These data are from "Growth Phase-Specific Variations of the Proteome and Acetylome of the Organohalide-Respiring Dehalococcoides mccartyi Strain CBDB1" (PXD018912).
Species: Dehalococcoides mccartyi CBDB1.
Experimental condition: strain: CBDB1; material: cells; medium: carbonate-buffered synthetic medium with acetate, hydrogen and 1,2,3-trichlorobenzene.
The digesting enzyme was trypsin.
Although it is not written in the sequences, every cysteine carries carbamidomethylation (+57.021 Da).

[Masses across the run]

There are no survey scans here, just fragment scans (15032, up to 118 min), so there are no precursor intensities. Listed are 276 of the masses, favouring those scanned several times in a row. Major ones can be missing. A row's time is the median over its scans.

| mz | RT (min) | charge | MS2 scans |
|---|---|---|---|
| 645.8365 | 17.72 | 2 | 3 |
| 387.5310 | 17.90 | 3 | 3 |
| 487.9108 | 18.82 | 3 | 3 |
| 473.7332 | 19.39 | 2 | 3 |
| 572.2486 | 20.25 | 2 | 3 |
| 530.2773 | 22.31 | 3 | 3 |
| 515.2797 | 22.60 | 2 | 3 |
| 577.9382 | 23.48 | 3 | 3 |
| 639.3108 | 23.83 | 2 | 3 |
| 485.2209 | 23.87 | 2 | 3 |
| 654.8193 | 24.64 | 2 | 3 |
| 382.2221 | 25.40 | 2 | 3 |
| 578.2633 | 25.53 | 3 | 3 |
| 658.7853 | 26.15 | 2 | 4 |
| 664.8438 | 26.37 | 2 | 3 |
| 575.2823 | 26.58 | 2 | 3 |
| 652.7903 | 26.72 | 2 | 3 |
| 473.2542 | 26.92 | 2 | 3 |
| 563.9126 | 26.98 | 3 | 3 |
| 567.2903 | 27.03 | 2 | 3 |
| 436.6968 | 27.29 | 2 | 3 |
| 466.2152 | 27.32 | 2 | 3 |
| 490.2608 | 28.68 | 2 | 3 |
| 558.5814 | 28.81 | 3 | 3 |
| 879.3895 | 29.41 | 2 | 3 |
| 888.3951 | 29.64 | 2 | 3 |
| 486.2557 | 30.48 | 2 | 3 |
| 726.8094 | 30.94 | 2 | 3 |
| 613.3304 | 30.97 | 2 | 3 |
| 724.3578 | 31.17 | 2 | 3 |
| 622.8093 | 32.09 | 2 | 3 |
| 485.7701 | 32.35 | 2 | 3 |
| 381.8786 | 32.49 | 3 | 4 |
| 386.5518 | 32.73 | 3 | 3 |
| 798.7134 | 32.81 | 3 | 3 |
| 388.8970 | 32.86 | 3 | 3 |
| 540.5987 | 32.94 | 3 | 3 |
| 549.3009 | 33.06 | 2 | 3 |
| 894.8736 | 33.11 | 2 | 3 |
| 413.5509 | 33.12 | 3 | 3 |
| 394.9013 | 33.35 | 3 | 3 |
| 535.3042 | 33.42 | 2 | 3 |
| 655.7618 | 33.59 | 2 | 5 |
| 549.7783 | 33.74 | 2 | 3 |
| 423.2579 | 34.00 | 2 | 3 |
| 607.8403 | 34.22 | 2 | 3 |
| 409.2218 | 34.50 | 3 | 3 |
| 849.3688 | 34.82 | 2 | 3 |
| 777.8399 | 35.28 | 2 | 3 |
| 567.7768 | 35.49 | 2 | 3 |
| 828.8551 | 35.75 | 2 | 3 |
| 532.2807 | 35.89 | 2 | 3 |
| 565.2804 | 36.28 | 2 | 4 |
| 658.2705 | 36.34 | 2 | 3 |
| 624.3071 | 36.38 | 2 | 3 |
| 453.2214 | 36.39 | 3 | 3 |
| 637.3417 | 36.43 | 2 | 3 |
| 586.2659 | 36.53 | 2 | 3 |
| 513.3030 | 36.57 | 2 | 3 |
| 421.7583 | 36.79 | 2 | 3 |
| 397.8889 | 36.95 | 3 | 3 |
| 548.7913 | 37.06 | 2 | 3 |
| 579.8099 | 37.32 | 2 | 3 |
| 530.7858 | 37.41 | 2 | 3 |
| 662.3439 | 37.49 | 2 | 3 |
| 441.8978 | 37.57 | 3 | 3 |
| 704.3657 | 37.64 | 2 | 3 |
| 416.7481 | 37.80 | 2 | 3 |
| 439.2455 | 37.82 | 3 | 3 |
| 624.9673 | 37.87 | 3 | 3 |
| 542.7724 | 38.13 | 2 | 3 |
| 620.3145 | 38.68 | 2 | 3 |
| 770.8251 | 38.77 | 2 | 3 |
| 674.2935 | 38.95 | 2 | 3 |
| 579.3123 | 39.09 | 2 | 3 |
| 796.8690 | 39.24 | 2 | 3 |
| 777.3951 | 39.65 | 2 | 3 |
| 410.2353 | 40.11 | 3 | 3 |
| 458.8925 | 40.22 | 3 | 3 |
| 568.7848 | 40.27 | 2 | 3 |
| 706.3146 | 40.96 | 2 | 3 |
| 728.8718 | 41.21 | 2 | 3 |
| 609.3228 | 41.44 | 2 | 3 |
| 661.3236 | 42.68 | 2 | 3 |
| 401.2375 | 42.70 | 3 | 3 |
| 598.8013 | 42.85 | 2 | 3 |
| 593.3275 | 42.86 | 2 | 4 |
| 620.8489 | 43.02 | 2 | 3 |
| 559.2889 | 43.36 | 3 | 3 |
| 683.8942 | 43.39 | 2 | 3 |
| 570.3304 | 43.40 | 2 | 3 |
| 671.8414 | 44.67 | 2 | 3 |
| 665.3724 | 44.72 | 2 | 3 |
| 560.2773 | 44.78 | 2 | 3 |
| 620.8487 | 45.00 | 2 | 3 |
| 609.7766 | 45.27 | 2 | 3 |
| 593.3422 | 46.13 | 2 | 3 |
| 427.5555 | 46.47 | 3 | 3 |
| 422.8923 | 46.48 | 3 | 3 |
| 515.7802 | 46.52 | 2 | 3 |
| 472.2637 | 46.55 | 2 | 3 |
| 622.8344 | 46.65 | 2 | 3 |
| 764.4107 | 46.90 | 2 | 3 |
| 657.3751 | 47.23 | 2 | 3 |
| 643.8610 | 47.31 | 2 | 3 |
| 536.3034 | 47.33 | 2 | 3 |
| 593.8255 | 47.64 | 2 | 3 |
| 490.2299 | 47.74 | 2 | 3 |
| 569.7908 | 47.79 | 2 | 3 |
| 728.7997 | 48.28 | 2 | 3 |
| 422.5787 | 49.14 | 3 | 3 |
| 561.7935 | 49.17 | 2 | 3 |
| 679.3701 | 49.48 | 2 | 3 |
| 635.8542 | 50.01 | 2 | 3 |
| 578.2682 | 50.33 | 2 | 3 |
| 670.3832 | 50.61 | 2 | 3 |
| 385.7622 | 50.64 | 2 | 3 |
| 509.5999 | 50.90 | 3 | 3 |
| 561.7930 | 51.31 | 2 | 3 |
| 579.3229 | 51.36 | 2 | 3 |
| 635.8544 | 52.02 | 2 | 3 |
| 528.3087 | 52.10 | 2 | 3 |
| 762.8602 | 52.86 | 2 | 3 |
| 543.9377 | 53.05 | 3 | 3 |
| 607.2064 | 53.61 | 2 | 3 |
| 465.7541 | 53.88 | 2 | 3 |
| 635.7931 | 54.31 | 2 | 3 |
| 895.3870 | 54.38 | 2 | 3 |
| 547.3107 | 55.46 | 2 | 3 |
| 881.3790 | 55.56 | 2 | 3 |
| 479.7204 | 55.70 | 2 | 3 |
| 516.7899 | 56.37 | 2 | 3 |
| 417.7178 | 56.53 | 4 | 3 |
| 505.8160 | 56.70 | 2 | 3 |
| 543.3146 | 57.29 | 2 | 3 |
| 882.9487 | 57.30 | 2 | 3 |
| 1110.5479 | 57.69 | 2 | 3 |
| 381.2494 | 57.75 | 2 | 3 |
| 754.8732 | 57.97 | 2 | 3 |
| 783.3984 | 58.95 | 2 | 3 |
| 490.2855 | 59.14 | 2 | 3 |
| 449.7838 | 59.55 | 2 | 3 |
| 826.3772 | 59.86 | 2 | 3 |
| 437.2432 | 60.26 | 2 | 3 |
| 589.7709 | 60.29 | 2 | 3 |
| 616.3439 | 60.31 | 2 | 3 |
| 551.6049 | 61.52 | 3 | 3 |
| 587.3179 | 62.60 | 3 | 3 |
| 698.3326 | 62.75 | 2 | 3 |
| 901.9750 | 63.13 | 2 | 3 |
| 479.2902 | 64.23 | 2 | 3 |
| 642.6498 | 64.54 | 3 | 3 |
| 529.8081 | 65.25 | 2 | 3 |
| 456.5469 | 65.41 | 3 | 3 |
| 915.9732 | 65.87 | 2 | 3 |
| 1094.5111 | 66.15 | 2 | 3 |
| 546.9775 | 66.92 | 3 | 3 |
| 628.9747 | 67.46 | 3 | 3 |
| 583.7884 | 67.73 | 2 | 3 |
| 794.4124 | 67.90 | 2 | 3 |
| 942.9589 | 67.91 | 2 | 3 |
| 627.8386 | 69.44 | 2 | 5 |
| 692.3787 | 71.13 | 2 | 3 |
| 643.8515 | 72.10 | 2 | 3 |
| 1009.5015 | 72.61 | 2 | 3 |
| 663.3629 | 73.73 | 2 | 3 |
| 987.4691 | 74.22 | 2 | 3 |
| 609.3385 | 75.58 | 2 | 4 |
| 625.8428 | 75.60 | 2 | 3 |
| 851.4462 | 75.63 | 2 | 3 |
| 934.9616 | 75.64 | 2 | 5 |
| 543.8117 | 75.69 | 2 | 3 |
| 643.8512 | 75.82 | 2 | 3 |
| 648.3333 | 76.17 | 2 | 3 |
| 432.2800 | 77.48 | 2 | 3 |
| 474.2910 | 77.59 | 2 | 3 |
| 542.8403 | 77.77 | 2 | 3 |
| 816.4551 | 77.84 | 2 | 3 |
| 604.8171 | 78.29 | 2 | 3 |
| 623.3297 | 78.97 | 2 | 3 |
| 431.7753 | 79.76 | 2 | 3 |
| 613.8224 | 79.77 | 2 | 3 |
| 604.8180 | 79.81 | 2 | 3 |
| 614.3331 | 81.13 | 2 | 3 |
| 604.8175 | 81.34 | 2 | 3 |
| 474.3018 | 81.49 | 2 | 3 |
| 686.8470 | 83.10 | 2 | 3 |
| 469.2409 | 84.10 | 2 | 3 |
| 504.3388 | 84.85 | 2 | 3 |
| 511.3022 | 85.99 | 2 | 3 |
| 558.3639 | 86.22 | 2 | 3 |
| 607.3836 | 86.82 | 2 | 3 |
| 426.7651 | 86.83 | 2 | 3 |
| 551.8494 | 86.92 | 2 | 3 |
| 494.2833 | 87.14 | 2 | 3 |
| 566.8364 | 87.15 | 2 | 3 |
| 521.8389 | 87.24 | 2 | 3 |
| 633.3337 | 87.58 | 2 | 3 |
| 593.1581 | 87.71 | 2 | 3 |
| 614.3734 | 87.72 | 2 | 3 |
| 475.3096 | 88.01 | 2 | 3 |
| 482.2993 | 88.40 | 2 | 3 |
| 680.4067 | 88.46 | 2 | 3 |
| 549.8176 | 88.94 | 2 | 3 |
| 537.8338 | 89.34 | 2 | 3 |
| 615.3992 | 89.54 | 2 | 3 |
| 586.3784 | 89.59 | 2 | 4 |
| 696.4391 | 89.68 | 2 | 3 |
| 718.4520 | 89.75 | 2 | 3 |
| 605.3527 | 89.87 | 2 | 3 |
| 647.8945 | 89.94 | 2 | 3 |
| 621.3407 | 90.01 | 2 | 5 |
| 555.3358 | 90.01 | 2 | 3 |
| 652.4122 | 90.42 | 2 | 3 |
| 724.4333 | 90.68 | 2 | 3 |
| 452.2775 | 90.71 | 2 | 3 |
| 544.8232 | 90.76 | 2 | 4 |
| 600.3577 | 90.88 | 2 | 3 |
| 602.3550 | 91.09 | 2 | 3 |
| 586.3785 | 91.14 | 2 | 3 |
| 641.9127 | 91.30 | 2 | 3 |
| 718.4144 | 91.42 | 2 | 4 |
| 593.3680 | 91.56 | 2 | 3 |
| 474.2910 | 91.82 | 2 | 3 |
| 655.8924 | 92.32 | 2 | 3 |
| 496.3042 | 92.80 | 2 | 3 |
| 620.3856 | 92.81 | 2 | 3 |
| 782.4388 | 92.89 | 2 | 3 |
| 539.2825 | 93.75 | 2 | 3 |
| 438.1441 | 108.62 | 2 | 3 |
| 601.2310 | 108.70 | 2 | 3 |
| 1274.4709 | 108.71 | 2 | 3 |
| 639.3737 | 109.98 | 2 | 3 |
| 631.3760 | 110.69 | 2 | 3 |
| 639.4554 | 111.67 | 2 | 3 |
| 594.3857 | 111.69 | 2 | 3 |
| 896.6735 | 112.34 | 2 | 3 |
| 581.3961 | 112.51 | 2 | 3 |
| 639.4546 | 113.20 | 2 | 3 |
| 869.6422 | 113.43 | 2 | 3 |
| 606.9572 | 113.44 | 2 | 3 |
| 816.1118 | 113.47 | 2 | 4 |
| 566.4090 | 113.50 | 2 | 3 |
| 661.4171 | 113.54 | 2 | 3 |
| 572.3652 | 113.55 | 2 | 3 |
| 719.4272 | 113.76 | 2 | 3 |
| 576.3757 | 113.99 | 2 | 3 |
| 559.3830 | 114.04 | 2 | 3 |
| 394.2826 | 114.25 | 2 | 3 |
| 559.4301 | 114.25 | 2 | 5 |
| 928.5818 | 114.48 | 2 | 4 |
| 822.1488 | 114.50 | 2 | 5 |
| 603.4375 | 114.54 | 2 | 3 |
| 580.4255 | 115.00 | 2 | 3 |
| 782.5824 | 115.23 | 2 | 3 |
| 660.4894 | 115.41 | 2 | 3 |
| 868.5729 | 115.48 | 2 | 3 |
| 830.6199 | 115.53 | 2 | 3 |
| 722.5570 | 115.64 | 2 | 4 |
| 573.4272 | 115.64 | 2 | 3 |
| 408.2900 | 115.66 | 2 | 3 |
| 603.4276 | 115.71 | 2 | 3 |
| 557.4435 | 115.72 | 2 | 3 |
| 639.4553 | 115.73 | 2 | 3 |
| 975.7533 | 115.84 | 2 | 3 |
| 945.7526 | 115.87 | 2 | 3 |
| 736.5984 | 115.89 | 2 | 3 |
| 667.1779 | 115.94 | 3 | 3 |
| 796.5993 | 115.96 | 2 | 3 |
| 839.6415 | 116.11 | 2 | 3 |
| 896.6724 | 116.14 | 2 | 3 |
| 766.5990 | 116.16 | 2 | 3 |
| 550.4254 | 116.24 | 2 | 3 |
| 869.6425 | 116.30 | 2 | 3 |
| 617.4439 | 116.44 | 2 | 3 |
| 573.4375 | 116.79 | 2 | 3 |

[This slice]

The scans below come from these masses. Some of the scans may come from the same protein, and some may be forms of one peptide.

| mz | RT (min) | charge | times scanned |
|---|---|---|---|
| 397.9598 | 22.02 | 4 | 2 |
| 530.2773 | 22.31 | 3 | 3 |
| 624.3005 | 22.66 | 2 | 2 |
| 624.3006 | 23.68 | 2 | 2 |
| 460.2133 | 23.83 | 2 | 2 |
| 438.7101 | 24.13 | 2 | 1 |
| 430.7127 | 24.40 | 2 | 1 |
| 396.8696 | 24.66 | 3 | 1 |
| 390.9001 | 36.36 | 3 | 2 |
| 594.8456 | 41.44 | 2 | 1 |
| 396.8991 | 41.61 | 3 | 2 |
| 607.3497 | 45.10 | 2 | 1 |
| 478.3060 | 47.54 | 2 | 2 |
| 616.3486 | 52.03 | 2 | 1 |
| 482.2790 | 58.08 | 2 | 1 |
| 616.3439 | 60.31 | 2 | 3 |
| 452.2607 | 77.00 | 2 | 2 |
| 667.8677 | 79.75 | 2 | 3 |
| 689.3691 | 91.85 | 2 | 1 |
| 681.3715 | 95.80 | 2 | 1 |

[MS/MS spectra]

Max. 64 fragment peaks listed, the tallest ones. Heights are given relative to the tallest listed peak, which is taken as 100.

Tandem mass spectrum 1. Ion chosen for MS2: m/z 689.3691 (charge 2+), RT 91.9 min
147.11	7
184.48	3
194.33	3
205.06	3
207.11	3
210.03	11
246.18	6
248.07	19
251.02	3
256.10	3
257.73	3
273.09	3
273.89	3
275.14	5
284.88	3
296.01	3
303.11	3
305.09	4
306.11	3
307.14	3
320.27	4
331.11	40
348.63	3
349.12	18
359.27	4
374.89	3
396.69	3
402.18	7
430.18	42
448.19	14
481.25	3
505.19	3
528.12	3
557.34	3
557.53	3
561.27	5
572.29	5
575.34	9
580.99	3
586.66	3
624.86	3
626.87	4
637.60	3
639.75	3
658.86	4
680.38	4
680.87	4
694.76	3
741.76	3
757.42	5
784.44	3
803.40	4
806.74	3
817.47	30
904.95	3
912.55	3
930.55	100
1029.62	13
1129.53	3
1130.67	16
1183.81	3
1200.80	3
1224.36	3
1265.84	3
Annotated peaks: 930.55 y8 | 430.18 b4-H2O | 331.11 b3-H2O | 817.47 y7 | 248.07 b2 | 349.12 b3 | 1130.67 y10 | 448.19 b4 | 1029.62 y9 | 575.34 y5 | 147.11 y1 | 246.18 y2 | 561.27 b5 | 359.27 y3 | 803.40 b7 | 912.55 y8-H2O
Best match: [Carbamyl]-GM[Oxidation]TVIELSELVK
Match probability: 90%
From: Large ribosomal subunit protein bL12 (rplL, Q3ZXY0)

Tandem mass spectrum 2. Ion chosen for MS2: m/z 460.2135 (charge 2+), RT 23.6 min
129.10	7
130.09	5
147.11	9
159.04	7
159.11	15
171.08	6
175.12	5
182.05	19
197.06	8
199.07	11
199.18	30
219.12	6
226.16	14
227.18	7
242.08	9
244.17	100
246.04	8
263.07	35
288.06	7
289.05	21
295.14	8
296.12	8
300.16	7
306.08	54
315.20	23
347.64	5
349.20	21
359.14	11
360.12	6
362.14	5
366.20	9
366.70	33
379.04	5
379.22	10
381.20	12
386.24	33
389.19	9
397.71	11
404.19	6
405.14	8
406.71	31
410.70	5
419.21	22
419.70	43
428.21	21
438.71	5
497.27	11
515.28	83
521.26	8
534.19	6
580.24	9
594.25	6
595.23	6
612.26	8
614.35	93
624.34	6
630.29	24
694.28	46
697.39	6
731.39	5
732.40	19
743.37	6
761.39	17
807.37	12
Annotated peaks: 244.17 y2 | 614.35 y6 | 515.28 y5 | 306.08 b2 | 386.24 y4 | 315.20 y3 | 428.21 precursor-CH4SO^2+ | 349.20 y7-CH4SO^2+ | 761.39 y7 | 226.16 y2-H2O | 381.20 y7^2+ | 497.27 y5-H2O | 147.11 y1 | 242.08 b2-CH4SO | 405.14 b3 | 612.26 b6-CH4SO | 129.10 y1-H2O | 159.04 b1 | 288.06 b2-H2O | 300.16 internal-VEA | 534.19 b4 | 743.37 y7-H2O | 697.39 y7-CH4SO | 130.09 y1-NH3
Best match: [Carbamyl]-DM[Oxidation]VEAAPK
Match probability: 85%
From: Large ribosomal subunit protein bL12 (rplL, Q3ZXY0)

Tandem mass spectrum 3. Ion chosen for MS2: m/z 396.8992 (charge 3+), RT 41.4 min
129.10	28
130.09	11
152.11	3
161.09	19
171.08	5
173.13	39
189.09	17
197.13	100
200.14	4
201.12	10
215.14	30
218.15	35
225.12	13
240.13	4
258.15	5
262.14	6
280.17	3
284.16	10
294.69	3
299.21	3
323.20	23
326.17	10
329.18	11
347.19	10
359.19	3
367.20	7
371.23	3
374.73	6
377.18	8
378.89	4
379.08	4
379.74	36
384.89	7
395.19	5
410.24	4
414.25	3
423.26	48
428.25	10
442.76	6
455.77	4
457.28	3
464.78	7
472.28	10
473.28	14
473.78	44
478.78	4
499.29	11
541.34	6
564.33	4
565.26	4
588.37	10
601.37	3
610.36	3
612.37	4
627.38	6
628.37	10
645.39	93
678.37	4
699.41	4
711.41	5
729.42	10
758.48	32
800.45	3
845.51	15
Annotated peaks: 645.39 y6 | 423.26 y8^2+ | 473.78 y9^2+ | 379.74 y7^2+ | 218.15 y2 | 758.48 y7 | 215.14 a2 | 129.10 y1-H2O | 323.20 y6^2+ | 161.09 internal-TS-CO | 189.09 internal-TS | 845.51 y8 | 225.12 b2-H2O | 329.18 y3-H2O | 130.09 y1-NH3 | 588.37 y5 | 347.19 y3 | 326.17 b3-H2O | 201.12 y2-NH3 | 428.25 internal-GLKE | 628.37 y6-NH3 | 464.78 y9-H2O^2+ | 627.38 y6-H2O | 171.08 internal-TS-H2O | 258.15 internal-KE | 200.14 y2-H2O | 240.13 internal-KE-H2O | 414.25 y8-H2O^2+ | 371.23 y7-NH3^2+ | 457.28 y4-H2O | 299.21 internal-GLK | 294.69 y5^2+ | 359.19 internal-TSLG
Best match: ELTSLGLKEAK
Match probability: 99%
From: Large ribosomal subunit protein bL12 (rplL, Q3ZXY0)

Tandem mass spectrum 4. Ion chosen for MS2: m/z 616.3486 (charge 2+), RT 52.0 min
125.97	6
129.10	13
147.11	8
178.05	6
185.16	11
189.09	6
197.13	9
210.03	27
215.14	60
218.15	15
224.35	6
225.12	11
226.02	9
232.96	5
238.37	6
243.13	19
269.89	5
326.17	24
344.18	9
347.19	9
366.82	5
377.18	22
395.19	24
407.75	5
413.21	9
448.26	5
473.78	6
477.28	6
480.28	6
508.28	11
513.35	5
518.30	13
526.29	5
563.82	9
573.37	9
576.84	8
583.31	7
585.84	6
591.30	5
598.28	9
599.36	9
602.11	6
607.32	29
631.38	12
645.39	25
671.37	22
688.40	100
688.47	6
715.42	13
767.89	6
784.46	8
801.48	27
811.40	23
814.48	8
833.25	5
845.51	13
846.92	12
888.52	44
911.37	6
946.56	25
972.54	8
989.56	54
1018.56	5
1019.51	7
Relative to scan 3, the neutral mass is about 43.01 Da heavier. Shared peaks include scan 3's y2 and y3. Shifted by that mass: that scan's y5 to 631.38, y6 to 688.40, y7 to 801.48, y8 to 888.52.
Annotated peaks: 688.40 y6 | 215.14 a2 | 989.56 y9 | 888.52 y8 | 801.48 y7 | 326.17 b3-H2O | 671.37 y6-NH3 | 243.13 b2 | 218.15 y2 | 129.10 y1-H2O | 518.30 y4 | 631.38 y5 | 225.12 b2-H2O | 413.21 b4-H2O | 347.19 y3 | 344.18 b3 | 784.46 y7-NH3 | 147.11 y1 | 972.54 y9-NH3 | 583.31 b6-H2O | 189.09 internal-TS | 526.29 b5-H2O
Best match: ELTSLGLK[Carbamyl]EAK
Match probability: 90%
From: Large ribosomal subunit protein bL12 (rplL, Q3ZXY0)

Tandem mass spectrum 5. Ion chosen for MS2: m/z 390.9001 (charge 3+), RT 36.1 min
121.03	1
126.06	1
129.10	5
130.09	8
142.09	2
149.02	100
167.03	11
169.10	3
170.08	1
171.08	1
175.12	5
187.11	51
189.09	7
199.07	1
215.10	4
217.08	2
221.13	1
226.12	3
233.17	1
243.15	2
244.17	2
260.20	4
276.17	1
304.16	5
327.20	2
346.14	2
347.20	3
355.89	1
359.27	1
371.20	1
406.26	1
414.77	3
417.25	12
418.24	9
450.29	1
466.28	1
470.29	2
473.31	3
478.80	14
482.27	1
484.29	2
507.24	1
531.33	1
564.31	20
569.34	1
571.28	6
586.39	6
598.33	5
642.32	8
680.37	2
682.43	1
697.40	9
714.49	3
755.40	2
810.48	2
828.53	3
Annotated peaks: 187.11 a2 | 478.80 y9^2+ | 130.09 y1-NH3 | 586.39 y5 | 129.10 y1-H2O | 260.20 y2 | 215.10 b2 | 714.49 y6 | 473.31 y4 | 414.77 y7^2+ | 828.53 y7 | 680.37 b7-H2O | 327.20 internal-INV | 470.29 y9-NH3^2+ | 371.20 internal-GANK | 406.26 y7-NH3^2+ | 359.27 y3 | 450.29 y8^2+
Best match: DVGANKINVIK
Match probability: 99%
From: Large ribosomal subunit protein bL12 (rplL, Q3ZXY0)
Likely also present: ARVEDALAATR (3+), giving 175.12 y1 | 276.17 y2 | 347.20 y3 | 418.24 y4 | 531.33 y5 | 571.28 b5 | 642.32 b6 | 755.40 b7

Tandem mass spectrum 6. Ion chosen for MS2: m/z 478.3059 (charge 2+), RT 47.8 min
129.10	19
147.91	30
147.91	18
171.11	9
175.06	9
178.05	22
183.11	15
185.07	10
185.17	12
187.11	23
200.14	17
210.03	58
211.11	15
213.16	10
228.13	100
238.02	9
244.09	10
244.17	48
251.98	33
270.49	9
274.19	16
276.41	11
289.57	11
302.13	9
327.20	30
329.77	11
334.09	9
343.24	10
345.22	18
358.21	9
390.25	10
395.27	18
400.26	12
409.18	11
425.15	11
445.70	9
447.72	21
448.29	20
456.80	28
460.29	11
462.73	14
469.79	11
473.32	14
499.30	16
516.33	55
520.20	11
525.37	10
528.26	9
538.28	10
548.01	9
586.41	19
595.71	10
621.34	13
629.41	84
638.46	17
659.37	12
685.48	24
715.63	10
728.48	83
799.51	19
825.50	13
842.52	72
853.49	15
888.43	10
Annotated peaks: 228.13 b2 | 629.41 y5 | 728.48 y6 | 842.52 y7 | 516.33 y4 | 327.20 b3 | 345.22 y3 | 200.14 a2 | 274.19 y2 | 499.30 y4-NH3 | 211.11 b2-NH3 | 825.50 y7-NH3 | 185.17 internal-VI-CO | 213.16 internal-VI | 171.11 internal-AV
Best match: INVIK[Carbamyl]AVR
Match probability: 90%
From: Large ribosomal subunit protein bL12 (rplL, Q3ZXY0)

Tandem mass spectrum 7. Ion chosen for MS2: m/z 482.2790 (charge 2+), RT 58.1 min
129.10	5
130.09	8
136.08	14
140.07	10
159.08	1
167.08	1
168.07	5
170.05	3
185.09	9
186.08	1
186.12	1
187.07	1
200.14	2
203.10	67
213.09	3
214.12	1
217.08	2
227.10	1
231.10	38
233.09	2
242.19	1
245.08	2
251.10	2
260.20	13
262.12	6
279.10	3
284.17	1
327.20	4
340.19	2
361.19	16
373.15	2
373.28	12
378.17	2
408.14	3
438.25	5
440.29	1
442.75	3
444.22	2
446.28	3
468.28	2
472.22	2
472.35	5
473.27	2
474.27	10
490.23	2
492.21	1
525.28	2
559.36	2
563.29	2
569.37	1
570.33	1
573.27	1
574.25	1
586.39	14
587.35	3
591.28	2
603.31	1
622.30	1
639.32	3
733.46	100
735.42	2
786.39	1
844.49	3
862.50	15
Annotated peaks: 733.46 y6 | 203.10 a2 | 231.10 b2 | 361.19 internal-FNV | 862.50 y7 | 586.39 y5 | 260.20 y2 | 373.28 y3 | 474.27 internal-FNVI | 130.09 y1-NH3 | 262.12 internal-FN | 472.35 y4 | 129.10 y1-H2O | 327.20 internal-NVI | 844.49 y7-H2O | 213.09 b2-H2O | 591.28 b5 | 473.27 precursor-H2O^2+ | 490.23 internal-EFNV | 378.17 b3 | 440.29 internal-NVIL | 573.27 b5-H2O | 569.37 y5-NH3 | 214.12 internal-NV | 242.19 y2-H2O | 492.21 b4 | 574.25 b5-NH3 | 186.12 internal-NV-CO
Best match: TEFNVILK
Match probability: 99%
From: Large ribosomal subunit protein bL12 (rplL, Q3ZXY0)
Likely also present: YDEYVKPELFNSPGHK (4+), giving 279.10 b2 | 284.17 y2 | 408.14 b3 | 438.25 y4 | 525.28 y5 | 639.32 y6 | 786.39 y7

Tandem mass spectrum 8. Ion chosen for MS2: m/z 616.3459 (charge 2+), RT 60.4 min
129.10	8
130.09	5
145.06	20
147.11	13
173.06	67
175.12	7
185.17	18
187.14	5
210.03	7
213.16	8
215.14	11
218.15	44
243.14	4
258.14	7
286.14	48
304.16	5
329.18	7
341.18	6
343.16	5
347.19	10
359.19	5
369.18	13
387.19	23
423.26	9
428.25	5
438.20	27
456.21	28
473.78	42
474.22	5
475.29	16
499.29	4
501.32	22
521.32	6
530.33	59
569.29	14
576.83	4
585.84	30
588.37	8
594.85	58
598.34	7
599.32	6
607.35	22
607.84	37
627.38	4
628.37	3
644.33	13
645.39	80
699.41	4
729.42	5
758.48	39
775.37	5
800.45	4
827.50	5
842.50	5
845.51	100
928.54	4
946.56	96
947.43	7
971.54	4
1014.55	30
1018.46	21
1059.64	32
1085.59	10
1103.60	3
Same precursor as scan 4, but 8 min later. A modification may sit on another residue here, which would move the fragments between the two sites. Recurring here: scan 4's y1, y2 and y3.
Annotated peaks: 845.51 y8 | 946.56 y9 | 645.39 y6 | 173.06 b1 | 530.33 y10^2+ | 286.14 b2 | 218.15 y2 | 473.78 y9^2+ | 758.48 y7 | 607.84 precursor-NH3^2+ | 1059.64 y10 | 1014.55 b9 | 456.21 b4-H2O | 387.19 b3 | 607.35 precursor-H2O^2+ | 145.06 a1 | 475.29 y4 | 569.29 b5-H2O | 147.11 y1 | 369.18 b3-H2O | 644.33 b6 | 215.14 internal-LT | 347.19 y3 | 1085.59 b10 | 423.26 y8^2+ | 588.37 y5 | 129.10 y1-H2O | 329.18 y3-H2O | 258.14 a2 | 521.32 y10-H2O^2+ | 474.22 b4 | 130.09 y1-NH3 | 359.19 a3 | 428.25 internal-GLKE | 187.14 internal-LT-CO | 827.50 y8-H2O | 627.38 y6-H2O | 928.54 y9-H2O | 628.37 y6-NH3
Best match: [Carbamyl]-ELTSLGLKEAK
Match probability: 90%
From: Large ribosomal subunit protein bL12 (rplL, Q3ZXY0)

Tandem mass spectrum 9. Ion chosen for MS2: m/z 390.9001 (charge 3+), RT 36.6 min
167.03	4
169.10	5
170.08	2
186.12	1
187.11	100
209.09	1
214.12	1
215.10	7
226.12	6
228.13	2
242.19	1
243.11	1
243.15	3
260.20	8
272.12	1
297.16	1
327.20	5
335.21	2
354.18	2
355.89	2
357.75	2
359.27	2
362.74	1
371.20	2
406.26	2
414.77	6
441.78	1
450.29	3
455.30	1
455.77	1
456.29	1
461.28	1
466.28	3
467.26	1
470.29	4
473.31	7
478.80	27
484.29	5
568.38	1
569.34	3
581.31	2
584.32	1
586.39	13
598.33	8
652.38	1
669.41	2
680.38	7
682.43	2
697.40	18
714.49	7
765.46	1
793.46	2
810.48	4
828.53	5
Same precursor as scan 5. The peaks in common include that scan's y3, y4, y5, y6, y7, y7^2+, y8^2+ and y9^2+.
Annotated peaks: 187.11 a2 | 478.80 y9^2+ | 586.39 y5 | 260.20 y2 | 215.10 b2 | 473.31 y4 | 714.49 y6 | 680.38 b7-H2O | 414.77 y7^2+ | 828.53 y7 | 327.20 internal-INV | 470.29 y9-NH3^2+ | 243.15 internal-NK | 450.29 y8^2+ | 371.20 internal-GANK | 359.27 y3 | 406.26 y7-NH3^2+ | 228.13 internal-IN | 357.75 y6^2+ | 214.12 internal-NV | 455.30 y4-H2O | 243.11 internal-GAN | 242.19 y2-H2O | 186.12 internal-NV-CO | 272.12 b3 | 441.78 y8-NH3^2+
Best match: DVGANKINVIK
Match probability: 99%
From: Large ribosomal subunit protein bL12 (rplL, Q3ZXY0)

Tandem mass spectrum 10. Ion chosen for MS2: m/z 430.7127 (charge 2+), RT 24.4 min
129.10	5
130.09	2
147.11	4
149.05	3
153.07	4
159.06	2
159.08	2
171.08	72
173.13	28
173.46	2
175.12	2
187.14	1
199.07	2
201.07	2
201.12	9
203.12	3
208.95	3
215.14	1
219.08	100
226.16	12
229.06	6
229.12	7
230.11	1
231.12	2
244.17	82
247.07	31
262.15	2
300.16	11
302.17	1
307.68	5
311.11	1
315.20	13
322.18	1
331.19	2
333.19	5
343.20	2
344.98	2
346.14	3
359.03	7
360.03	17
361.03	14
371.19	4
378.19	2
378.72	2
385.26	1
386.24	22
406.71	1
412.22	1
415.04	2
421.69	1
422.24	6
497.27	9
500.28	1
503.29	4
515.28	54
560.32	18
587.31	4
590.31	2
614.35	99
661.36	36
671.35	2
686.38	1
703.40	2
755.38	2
Compared with scan 2, the neutral mass is about 59.00 Da lighter. Shared peaks include that scan's y1, y2, y3, y4, y5 and y6. Shifted by that mass: that scan's b2 to 247.07, b3 to 346.14.
Annotated peaks: 219.08 a2 | 614.35 y6 | 244.17 y2 | 515.28 y5 | 247.07 b2 | 386.24 y4 | 315.20 y3 | 226.16 y2-H2O | 300.16 internal-VEA | 497.27 y5-H2O | 201.12 internal-VE-CO | 229.12 internal-VE | 229.06 b2-H2O | 129.10 y1-H2O | 307.68 y6^2+ | 371.19 internal-VEAA | 147.11 y1 | 203.12 internal-MV-CO | 346.14 b3 | 130.09 y1-NH3 | 231.12 internal-MV
Best match: DMVEAAPK
Match probability: 99%
From: Large ribosomal subunit protein bL12 (rplL, Q3ZXY0)

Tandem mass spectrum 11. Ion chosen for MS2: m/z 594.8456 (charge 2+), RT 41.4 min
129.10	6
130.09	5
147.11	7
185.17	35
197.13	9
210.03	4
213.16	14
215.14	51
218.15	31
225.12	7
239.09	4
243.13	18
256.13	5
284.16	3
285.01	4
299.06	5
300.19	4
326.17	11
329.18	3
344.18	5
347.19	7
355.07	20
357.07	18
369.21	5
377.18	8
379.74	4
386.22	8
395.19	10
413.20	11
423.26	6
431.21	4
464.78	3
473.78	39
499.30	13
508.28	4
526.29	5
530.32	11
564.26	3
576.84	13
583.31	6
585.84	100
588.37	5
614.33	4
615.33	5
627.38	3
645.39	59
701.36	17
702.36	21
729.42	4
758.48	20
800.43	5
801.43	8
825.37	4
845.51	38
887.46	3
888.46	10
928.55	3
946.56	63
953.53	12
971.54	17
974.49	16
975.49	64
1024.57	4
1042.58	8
Same neutral mass as scan 3, at another charge and at about the same time. Shared peaks include that scan's y3, y5, y6, y7, y7^2+, y8, y8^2+ and y9^2+.
Annotated peaks: 585.84 precursor-H2O^2+ | 946.56 y9 | 645.39 y6 | 215.14 a2 | 473.78 y9^2+ | 845.51 y8 | 218.15 y2 | 758.48 y7 | 243.13 b2 | 971.54 b9 | 953.53 b9-H2O | 530.32 y10^2+ | 413.20 b4-H2O | 326.17 b3-H2O | 1042.58 b10 | 225.12 b2-H2O | 147.11 y1 | 347.19 y3 | 423.26 y8^2+ | 129.10 y1-H2O | 583.31 b6-H2O | 130.09 y1-NH3 | 588.37 y5 | 344.18 b3 | 526.29 b5-H2O | 431.21 b4 | 1024.57 b10-H2O | 379.74 y7^2+ | 329.18 y3-H2O | 627.38 y6-H2O | 464.78 y9-H2O^2+ | 928.55 y9-H2O
Best match: ELTSLGLKEAK
Match probability: 99%
From: Large ribosomal subunit protein bL12 (rplL, Q3ZXY0)

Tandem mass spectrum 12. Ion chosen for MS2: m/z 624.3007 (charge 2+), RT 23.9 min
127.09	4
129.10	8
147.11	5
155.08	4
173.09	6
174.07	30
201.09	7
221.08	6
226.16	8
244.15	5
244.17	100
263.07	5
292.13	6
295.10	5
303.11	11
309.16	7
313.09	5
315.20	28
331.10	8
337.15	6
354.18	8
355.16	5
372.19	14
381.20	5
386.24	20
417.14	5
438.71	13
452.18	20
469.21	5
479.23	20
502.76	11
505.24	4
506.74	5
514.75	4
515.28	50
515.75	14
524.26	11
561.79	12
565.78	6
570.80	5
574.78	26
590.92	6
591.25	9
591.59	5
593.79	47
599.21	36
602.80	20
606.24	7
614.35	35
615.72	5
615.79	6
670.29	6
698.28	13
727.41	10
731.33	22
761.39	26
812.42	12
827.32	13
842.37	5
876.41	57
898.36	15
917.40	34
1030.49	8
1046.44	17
Against scan 2, this peptide measures about 328.17 Da heavier. Recurring here: that scan's y1, y2, y3, y4, y5, y6, y7 and y7^2+.
Annotated peaks: 244.17 y2 | 876.41 y8 | 515.28 y5 | 614.35 y6 | 315.20 y3 | 761.39 y7 | 386.24 y4 | 372.19 b3 | 515.75 y9-NH3^2+ | 438.71 y8^2+ | 812.42 y8-CH4SO | 524.26 y9^2+ | 354.18 b3-H2O | 129.10 y1-H2O | 1030.49 y9-NH3 | 226.16 y2-H2O | 201.09 b2 | 615.79 precursor-NH3^2+ | 173.09 a2 | 355.16 b3-NH3 | 147.11 y1 | 469.21 b4-H2O | 381.20 y7^2+ | 263.07 internal-DM[Oxidation]
Best match: EAK[Carbamyl]DM[Oxidation]VEAAPK
Match probability: 90%
From: Large ribosomal subunit protein bL12 (rplL, Q3ZXY0)

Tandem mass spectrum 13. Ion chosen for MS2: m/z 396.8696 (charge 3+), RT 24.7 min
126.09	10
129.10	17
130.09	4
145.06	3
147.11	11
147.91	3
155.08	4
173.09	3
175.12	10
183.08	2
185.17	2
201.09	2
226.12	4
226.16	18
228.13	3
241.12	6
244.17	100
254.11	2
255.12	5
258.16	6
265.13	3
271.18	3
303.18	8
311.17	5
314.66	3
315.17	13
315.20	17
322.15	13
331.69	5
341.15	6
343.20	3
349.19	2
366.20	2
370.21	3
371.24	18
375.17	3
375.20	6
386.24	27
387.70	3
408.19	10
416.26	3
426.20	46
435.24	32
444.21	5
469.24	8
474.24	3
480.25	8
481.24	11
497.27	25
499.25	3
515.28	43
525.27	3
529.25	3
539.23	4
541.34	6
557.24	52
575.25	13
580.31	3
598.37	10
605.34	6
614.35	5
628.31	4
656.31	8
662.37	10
Relative to scan 10, this peptide measures about 328.18 Da heavier. The peaks in common include that scan's y1, y2, y3, y4, y5 and y6. Shifted by that mass: scan 10's b2 to 575.25 (b5 here).
Annotated peaks: 244.17 y2 | 557.24 b5-H2O | 426.20 b4-H2O | 515.28 y5 | 386.24 y4 | 497.27 y5-H2O | 226.16 y2-H2O | 129.10 y1-H2O | 315.20 y3 | 315.17 internal-AKD | 575.25 b5 | 147.11 y1 | 656.31 b6-H2O | 311.17 b3-H2O | 444.21 b4 | 614.35 y6 | 130.09 y1-NH3 | 173.09 a2 | 474.24 internal-KDMV | 375.17 internal-KDM | 201.09 b2 | 183.08 b2-H2O
Best match: EAKDMVEAAPK
Match probability: 99%
From: Large ribosomal subunit protein bL12 (rplL, Q3ZXY0)

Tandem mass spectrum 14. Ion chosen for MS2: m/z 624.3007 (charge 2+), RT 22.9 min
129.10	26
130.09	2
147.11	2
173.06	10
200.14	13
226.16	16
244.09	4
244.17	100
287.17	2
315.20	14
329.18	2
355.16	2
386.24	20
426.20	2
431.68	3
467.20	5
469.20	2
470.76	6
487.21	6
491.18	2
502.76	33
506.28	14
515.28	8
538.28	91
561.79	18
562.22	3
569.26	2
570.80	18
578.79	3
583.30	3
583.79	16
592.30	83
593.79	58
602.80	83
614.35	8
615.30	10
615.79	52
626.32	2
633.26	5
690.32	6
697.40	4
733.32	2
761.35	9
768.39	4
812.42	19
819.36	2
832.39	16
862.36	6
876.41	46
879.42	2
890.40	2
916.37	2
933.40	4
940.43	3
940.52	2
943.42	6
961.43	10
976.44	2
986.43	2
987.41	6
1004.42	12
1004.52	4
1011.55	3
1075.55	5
The same precursor as scan 12. A modification may sit on another residue here, which would move the fragments between the two sites. The peaks in common include that scan's y1, y2, y3, y4, y5, y6 and y8.
Annotated peaks: 244.17 y2 | 538.28 y10^2+ | 592.30 precursor-CH4SO^2+ | 615.79 precursor-NH3^2+ | 876.41 y8 | 502.76 y9^2+ | 129.10 y1-H2O | 386.24 y4 | 812.42 y8-CH4SO | 226.16 y2-H2O | 506.28 y10-CH4SO^2+ | 315.20 y3 | 200.14 internal-AK | 173.06 b1 | 615.30 precursor-H2O^2+ | 614.35 y6 | 515.28 y5 | 487.21 b4 | 862.36 b7 | 987.41 b9-NH3 | 470.76 y9-CH4SO^2+ | 467.20 b8^2+ | 1075.55 y10 | 244.09 b2 | 933.40 b8 | 1011.55 y10-CH4SO | 940.43 b9-CH4SO | 431.68 b7^2+ | 940.52 y9-CH4SO | 130.09 y1-NH3 | 147.11 y1 | 916.37 b8-NH3 | 733.32 b6 | 355.16 b3-NH3 | 469.20 b4-H2O | 986.43 b9-H2O | 491.18 internal-DM[Oxidation]VE
Best match: [Carbamyl]-EAKDM[Oxidation]VEAAPK
Match probability: 90%
From: Large ribosomal subunit protein bL12 (rplL, Q3ZXY0)

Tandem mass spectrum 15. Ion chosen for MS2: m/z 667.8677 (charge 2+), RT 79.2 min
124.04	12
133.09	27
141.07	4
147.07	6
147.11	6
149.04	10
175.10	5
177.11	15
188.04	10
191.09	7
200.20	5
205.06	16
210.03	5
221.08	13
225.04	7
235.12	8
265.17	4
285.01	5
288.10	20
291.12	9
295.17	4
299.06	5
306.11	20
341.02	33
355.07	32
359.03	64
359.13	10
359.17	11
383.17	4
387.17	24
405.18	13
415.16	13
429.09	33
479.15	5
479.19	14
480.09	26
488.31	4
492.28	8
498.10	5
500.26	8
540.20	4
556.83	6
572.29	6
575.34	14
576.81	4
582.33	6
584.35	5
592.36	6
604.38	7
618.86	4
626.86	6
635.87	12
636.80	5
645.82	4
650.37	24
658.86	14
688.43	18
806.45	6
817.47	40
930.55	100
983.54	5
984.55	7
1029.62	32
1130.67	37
Compared with scan 1, this peptide measures about 43.00 Da lighter. Recurring here: scan 1's y1, y5, y7, y8, y9 and y10. Moved by the same mass: scan 1's b2 to 205.06, b3 to 306.11, b4 to 405.18.
Annotated peaks: 930.55 y8 | 817.47 y7 | 1130.67 y10 | 1029.62 y9 | 387.17 b4-H2O | 306.11 b3 | 288.10 b3-H2O | 688.43 y6 | 205.06 b2 | 575.34 y5 | 658.86 precursor-H2O^2+ | 405.18 b4 | 635.87 precursor-CH4SO^2+ | 500.26 b5-H2O | 556.83 y10-H2O^2+ | 147.11 y1 | 488.31 y4 | 141.07 b2-CH4SO
Best match: GM[Oxidation]TVIELSELVK
Match probability: 99%
From: Large ribosomal subunit protein bL12 (rplL, Q3ZXY0)

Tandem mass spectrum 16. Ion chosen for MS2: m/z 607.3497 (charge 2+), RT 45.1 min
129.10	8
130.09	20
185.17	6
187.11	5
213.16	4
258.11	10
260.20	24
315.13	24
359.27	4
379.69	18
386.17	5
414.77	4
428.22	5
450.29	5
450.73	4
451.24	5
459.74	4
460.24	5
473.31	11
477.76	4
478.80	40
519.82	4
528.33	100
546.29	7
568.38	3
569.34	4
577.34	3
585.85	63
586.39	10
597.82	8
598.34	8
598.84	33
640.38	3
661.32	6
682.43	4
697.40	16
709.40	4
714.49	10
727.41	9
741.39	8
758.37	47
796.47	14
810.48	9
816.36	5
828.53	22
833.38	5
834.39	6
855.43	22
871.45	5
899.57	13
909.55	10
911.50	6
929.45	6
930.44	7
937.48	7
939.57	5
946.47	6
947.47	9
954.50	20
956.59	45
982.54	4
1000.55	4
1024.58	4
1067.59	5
Against scan 5, the neutral mass is about 43.01 Da heavier. Recurring here: that scan's y3, y4, y5, y6, y7, y7^2+, y8^2+ and y9^2+. Moved by the same mass: scan 5's b2 to 258.11.
Annotated peaks: 528.33 y10^2+ | 956.59 y9 | 478.80 y9^2+ | 598.84 precursor-NH3^2+ | 315.13 b3 | 260.20 y2 | 855.43 b8 | 828.53 y7 | 954.50 b9 | 130.09 y1-NH3 | 899.57 y8 | 473.31 y4 | 586.39 y5 | 258.11 b2 | 714.49 y6 | 741.39 b7 | 598.34 precursor-H2O^2+ | 129.10 y1-H2O | 937.48 b9-NH3 | 185.17 internal-VI-CO | 939.57 y9-NH3 | 450.29 y8^2+ | 428.22 b8^2+ | 386.17 b4 | 1067.59 b10 | 359.27 y3 | 519.82 y10-NH3^2+ | 213.16 internal-VI | 414.77 y7^2+ | 477.76 b9^2+
Best match: [Carbamyl]-DVGANKINVIK
Match probability: 80%
From: Large ribosomal subunit protein bL12 (rplL, Q3ZXY0), if the peptide is right

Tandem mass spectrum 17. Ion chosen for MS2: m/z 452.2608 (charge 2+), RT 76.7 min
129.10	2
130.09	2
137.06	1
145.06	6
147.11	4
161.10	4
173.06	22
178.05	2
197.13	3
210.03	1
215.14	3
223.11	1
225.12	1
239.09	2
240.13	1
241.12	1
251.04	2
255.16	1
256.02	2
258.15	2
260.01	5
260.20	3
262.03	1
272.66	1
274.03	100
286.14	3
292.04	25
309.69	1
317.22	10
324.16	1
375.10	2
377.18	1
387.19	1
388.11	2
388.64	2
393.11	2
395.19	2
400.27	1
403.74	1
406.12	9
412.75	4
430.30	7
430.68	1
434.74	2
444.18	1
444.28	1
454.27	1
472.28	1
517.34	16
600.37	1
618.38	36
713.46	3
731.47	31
Compared with scan 8, this peptide measures about 328.17 Da lighter. The peaks in common include that scan's b1, b2, b3 and y1. Moved by the same mass: scan 8's y5 to 260.20 (y2 here), y6 to 317.22 (y3 here), y7 to 430.30 (y4 here), y8 to 517.34 (y5 here), y9 to 618.38 (y6 here).
Annotated peaks: 618.38 y6 | 731.47 y7 | 173.06 b1 | 517.34 y5 | 317.22 y3 | 430.30 y4 | 145.06 a1 | 147.11 y1 | 197.13 internal-LT-H2O | 713.46 y7-H2O | 286.14 b2 | 215.14 internal-LT | 260.20 y2 | 129.10 y1-H2O | 130.09 y1-NH3 | 258.15 a2 | 387.19 b3 | 600.37 y6-H2O | 309.69 y6^2+
Best match: [Carbamyl]-ELTSLGLK
Match probability: 90%
From: Large ribosomal subunit protein bL12 (rplL, Q3ZXY0)

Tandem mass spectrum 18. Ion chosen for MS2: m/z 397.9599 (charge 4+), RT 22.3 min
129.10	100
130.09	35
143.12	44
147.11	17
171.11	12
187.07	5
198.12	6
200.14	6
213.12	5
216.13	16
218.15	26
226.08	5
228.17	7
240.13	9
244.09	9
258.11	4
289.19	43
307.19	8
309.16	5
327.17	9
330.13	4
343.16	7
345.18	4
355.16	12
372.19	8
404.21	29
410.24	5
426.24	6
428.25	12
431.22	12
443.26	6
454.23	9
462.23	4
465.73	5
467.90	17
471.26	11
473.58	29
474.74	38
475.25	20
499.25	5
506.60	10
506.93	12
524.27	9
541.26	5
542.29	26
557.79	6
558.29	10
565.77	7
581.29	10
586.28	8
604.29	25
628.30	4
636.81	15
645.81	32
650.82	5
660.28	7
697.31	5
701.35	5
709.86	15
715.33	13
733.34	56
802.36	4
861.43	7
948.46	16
Annotated peaks: 129.10 y1-H2O | 733.34 y7 | 143.12 a2 | 289.19 y3 | 474.74 y9^2+ | 130.09 y1-NH3 | 645.81 y12^2+ | 404.21 y4 | 473.58 y13^3+ | 542.29 b5 | 218.15 y2 | 604.29 y6 | 475.25 y5 | 147.11 y1 | 948.46 y9 | 216.13 internal-SK | 636.81 y12-H2O^2+ | 709.86 y13^2+ | 715.33 y7-H2O | 506.93 y14^3+ 13C | 171.11 b2 | 431.22 y8^2+ | 428.25 b4 | 471.26 internal-VKEN | 581.29 y11^2+ | 506.60 y14^3+ | 244.09 internal-EN | 327.17 internal-SKE-H2O | 524.27 y10^2+ | 586.28 y6-H2O | 372.19 internal-KEN | 861.43 y8 | 228.17 internal-VK | 343.16 internal-ENV | 200.14 y2-H2O | 198.12 internal-SK-H2O | 557.79 b10^2+ | 701.35 y13-NH3^2+ | 226.08 internal-EN-H2O | 410.24 b4-H2O | 187.07 internal-AD | 650.82 b12^2+ | 465.73 y9-H2O^2+ | 345.18 internal-SKE | 330.13 internal-EEA | 258.11 internal-ADA
Best match: AVKENVSKEEADAAK
Match probability: 99%
From: Large ribosomal subunit protein bL12 (rplL, Q3ZXY0)

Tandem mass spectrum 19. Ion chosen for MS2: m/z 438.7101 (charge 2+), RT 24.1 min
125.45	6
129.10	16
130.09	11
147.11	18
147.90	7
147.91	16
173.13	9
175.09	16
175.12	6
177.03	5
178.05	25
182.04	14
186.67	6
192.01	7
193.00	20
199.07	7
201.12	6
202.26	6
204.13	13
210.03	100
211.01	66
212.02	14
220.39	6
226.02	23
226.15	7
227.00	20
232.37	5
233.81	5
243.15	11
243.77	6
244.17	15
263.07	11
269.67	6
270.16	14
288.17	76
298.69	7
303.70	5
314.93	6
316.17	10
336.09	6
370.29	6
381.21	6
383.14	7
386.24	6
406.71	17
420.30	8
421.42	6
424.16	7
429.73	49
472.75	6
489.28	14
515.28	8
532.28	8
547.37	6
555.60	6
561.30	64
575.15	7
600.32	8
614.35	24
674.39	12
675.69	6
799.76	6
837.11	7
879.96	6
Relative to scan 10, the neutral mass is about 15.99 Da heavier. Recurring here: that scan's y1, y2, y4, y5 and y6. Moved by the same mass: that scan's b2 to 263.07.
Annotated peaks: 614.35 y6 | 147.11 y1 | 406.71 precursor-CH4SO^2+ | 129.10 y1-H2O | 244.17 y2 | 263.07 b2 | 130.09 y1-NH3 | 515.28 y5 | 199.07 b2-CH4SO | 226.15 y2-H2O | 386.24 y4
Best match: DM[Oxidation]VEAAPK
Match probability: 90%
From: Large ribosomal subunit protein bL12 (rplL, Q3ZXY0)

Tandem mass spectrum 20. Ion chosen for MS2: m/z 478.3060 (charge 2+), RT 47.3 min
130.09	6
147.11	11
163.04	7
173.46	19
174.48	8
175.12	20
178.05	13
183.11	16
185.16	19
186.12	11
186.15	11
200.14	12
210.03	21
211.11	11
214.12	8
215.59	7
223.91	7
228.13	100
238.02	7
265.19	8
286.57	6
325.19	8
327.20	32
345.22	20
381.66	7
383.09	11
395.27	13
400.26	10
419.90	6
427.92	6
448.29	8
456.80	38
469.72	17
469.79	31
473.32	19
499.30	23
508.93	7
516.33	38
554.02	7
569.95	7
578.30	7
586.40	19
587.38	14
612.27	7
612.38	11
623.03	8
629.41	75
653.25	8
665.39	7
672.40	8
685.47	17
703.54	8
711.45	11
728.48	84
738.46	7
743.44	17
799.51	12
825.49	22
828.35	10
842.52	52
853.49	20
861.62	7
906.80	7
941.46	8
Same precursor as scan 6. Shared peaks include scan 6's b2, b3, y3, y4, y5, y6 and y7.
Annotated peaks: 228.13 b2 | 728.48 y6 | 629.41 y5 | 842.52 y7 | 516.33 y4 | 327.20 b3 | 469.79 precursor-NH3^2+ | 499.30 y4-NH3 | 825.49 y7-NH3 | 175.12 y1 | 345.22 y3 | 200.14 a2 | 186.12 internal-NV-CO | 711.45 y6-NH3 | 612.38 y5-NH3 | 211.11 b2-NH3 | 214.12 internal-NV
Best match: INVIK[Carbamyl]AVR
Match probability: 90%
From: Large ribosomal subunit protein bL12 (rplL, Q3ZXY0)

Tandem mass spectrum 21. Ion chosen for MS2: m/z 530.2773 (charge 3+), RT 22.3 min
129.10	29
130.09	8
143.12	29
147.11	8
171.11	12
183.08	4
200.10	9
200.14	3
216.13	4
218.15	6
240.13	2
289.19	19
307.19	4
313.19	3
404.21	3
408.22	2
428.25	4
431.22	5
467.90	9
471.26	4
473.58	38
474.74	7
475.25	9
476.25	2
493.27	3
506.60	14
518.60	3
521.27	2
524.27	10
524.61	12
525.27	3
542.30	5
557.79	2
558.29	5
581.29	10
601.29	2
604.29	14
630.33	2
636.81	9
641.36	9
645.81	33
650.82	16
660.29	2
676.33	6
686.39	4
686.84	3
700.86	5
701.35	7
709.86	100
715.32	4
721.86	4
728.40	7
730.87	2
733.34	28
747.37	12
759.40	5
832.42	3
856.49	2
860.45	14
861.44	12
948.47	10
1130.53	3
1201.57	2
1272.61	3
The same neutral mass as scan 18, in a different charge state and at about the same time. Recurring here: that scan's y9, y9^2+, y10^2+, y11^2+, y12^2+, y13^2+, y13^3+ and y14^3+.
Annotated peaks: 709.86 y13^2+ | 473.58 y13^3+ | 645.81 y12^2+ | 129.10 y1-H2O | 143.12 a2 | 733.34 y7 | 289.19 y3 | 650.82 b12^2+ | 506.60 y14^3+ | 604.29 y6 | 861.44 y8 | 171.11 b2 | 524.61 precursor-NH3^3+ | 948.47 y9 | 581.29 y11^2+ | 524.27 y10^2+ | 475.25 y5 | 641.36 b6 | 636.81 y12-H2O^2+ | 130.09 y1-NH3 | 147.11 y1 | 728.40 b7 | 701.35 y13-NH3^2+ | 474.74 y9^2+ | 218.15 y2 | 542.30 b5 | 431.22 y8^2+ | 700.86 y13-H2O^2+ | 759.40 y14^2+ | 715.32 y7-H2O | 216.13 internal-SK | 471.26 internal-VKEN | 428.25 b4 | 721.86 b14^2+ | 525.27 b5-NH3 | 200.14 y2-H2O | 493.27 b9^2+ | 404.21 y4 | 1272.61 y12-H2O | 856.49 b8 | 557.79 b10^2+
Best match: AVKENVSKEEADAAK
Match probability: 99%
From: Large ribosomal subunit protein bL12 (rplL, Q3ZXY0)

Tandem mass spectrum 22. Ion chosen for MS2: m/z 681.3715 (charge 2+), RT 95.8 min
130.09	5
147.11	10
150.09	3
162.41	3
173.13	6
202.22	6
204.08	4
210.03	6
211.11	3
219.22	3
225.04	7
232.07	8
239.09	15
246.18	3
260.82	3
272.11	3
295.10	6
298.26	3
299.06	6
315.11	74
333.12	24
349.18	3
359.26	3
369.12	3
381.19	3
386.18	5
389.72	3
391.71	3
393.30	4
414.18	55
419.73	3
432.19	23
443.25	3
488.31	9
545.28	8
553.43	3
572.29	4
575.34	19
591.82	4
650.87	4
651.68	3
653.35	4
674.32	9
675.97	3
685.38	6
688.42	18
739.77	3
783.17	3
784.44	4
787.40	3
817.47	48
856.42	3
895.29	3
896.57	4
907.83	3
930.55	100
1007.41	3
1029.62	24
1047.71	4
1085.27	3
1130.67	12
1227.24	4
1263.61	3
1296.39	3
Against scan 1, this peptide measures about 16.00 Da lighter. Recurring here: that scan's y1, y2, y3, y5, y7, y8, y9 and y10. Shifted by that mass: that scan's b2 to 232.07, b3 to 333.12, b4 to 432.19, b5 to 545.28, b7 to 787.40.
Annotated peaks: 930.55 y8 | 315.11 b3-H2O | 414.18 b4-H2O | 817.47 y7 | 333.12 b3 | 1029.62 y9 | 432.19 b4 | 575.34 y5 | 688.42 y6 | 1130.67 y10 | 147.11 y1 | 488.31 y4 | 674.32 b6 | 545.28 b5 | 232.07 b2 | 130.09 y1-NH3 | 204.08 a2 | 246.18 y2 | 359.26 y3 | 443.25 internal-TVIE | 856.42 b8-H2O | 787.40 b7
Best match: [Carbamyl]-GMTVIELSELVK
Match probability: 85%
From: Large ribosomal subunit protein bL12 (rplL, Q3ZXY0)

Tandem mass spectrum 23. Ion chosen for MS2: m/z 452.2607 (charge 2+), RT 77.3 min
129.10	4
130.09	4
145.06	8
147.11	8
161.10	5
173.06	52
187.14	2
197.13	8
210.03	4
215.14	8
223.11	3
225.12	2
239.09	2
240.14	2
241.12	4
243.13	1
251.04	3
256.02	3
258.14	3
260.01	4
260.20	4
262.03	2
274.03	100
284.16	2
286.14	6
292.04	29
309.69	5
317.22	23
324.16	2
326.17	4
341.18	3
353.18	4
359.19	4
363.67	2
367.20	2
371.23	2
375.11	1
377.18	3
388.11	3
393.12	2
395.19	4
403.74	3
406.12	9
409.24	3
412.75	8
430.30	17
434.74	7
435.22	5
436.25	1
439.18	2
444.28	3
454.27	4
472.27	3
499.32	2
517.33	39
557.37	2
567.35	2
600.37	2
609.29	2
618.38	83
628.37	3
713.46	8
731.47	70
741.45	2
The same precursor as scan 17. Recurring here: scan 17's y1, y2, y3, y4, y5, y6, y6^2+ and y7.
Annotated peaks: 618.38 y6 | 731.47 y7 | 173.06 b1 | 517.33 y5 | 317.22 y3 | 430.30 y4 | 215.14 internal-LT | 145.06 a1 | 197.13 internal-LT-H2O | 713.46 y7-H2O | 147.11 y1 | 286.14 b2 | 309.69 y6^2+ | 359.19 a3 | 260.20 y2 | 130.09 y1-NH3 | 129.10 y1-H2O | 258.14 a2 | 600.37 y6-H2O | 371.23 internal-SLGL | 499.32 y5-H2O | 187.14 internal-LT-CO
Best match: [Carbamyl]-ELTSLGLK
Match probability: 90%
From: Large ribosomal subunit protein bL12 (rplL, Q3ZXY0)

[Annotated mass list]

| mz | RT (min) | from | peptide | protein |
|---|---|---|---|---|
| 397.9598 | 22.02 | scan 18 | AVKENVSKEEADAAK | rplL |
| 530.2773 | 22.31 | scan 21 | AVKENVSKEEADAAK | rplL |
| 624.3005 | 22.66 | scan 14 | [Carbamyl]-EAKDM[Oxidation]VEAAPK | rplL |
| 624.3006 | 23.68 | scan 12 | EAK[Carbamyl]DM[Oxidation]VEAAPK | rplL |
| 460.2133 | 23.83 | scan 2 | [Carbamyl]-DM[Oxidation]VEAAPK | rplL |
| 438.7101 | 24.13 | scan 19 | DM[Oxidation]VEAAPK | rplL |
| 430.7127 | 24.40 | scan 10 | DMVEAAPK | rplL |
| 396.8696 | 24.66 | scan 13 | EAKDMVEAAPK | rplL |
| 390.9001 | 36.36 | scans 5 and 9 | DVGANKINVIK | rplL |
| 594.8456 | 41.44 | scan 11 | ELTSLGLKEAK | rplL |
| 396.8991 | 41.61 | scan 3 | ELTSLGLKEAK | rplL |
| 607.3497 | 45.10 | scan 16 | [Carbamyl]-DVGANKINVIK (uncertain) | rplL, if the peptide is right |
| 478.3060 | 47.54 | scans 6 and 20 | INVIK[Carbamyl]AVR | rplL |
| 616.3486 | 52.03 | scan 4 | ELTSLGLK[Carbamyl]EAK | rplL |
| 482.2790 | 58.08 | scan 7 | TEFNVILK | rplL |
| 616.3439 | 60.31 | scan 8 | [Carbamyl]-ELTSLGLKEAK | rplL |
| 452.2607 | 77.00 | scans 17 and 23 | [Carbamyl]-ELTSLGLK | rplL |
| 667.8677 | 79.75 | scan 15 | GM[Oxidation]TVIELSELVK | rplL |
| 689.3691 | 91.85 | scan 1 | [Carbamyl]-GM[Oxidation]TVIELSELVK | rplL |
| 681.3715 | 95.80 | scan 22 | [Carbamyl]-GMTVIELSELVK | rplL |

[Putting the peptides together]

- Scans 1, 2, 3, 4, 5, 6, 7, 8, 9, 10, 11, 12, 13, 14, 15, 17, 18, 19, 20, 21, 22 and 23: 9 peptides of Large ribosomal subunit protein bL12 (rplL, Q3ZXY0). These scans cover residues 12-23 and 55-110 of its 123 residues. Scan 16 may belong here too.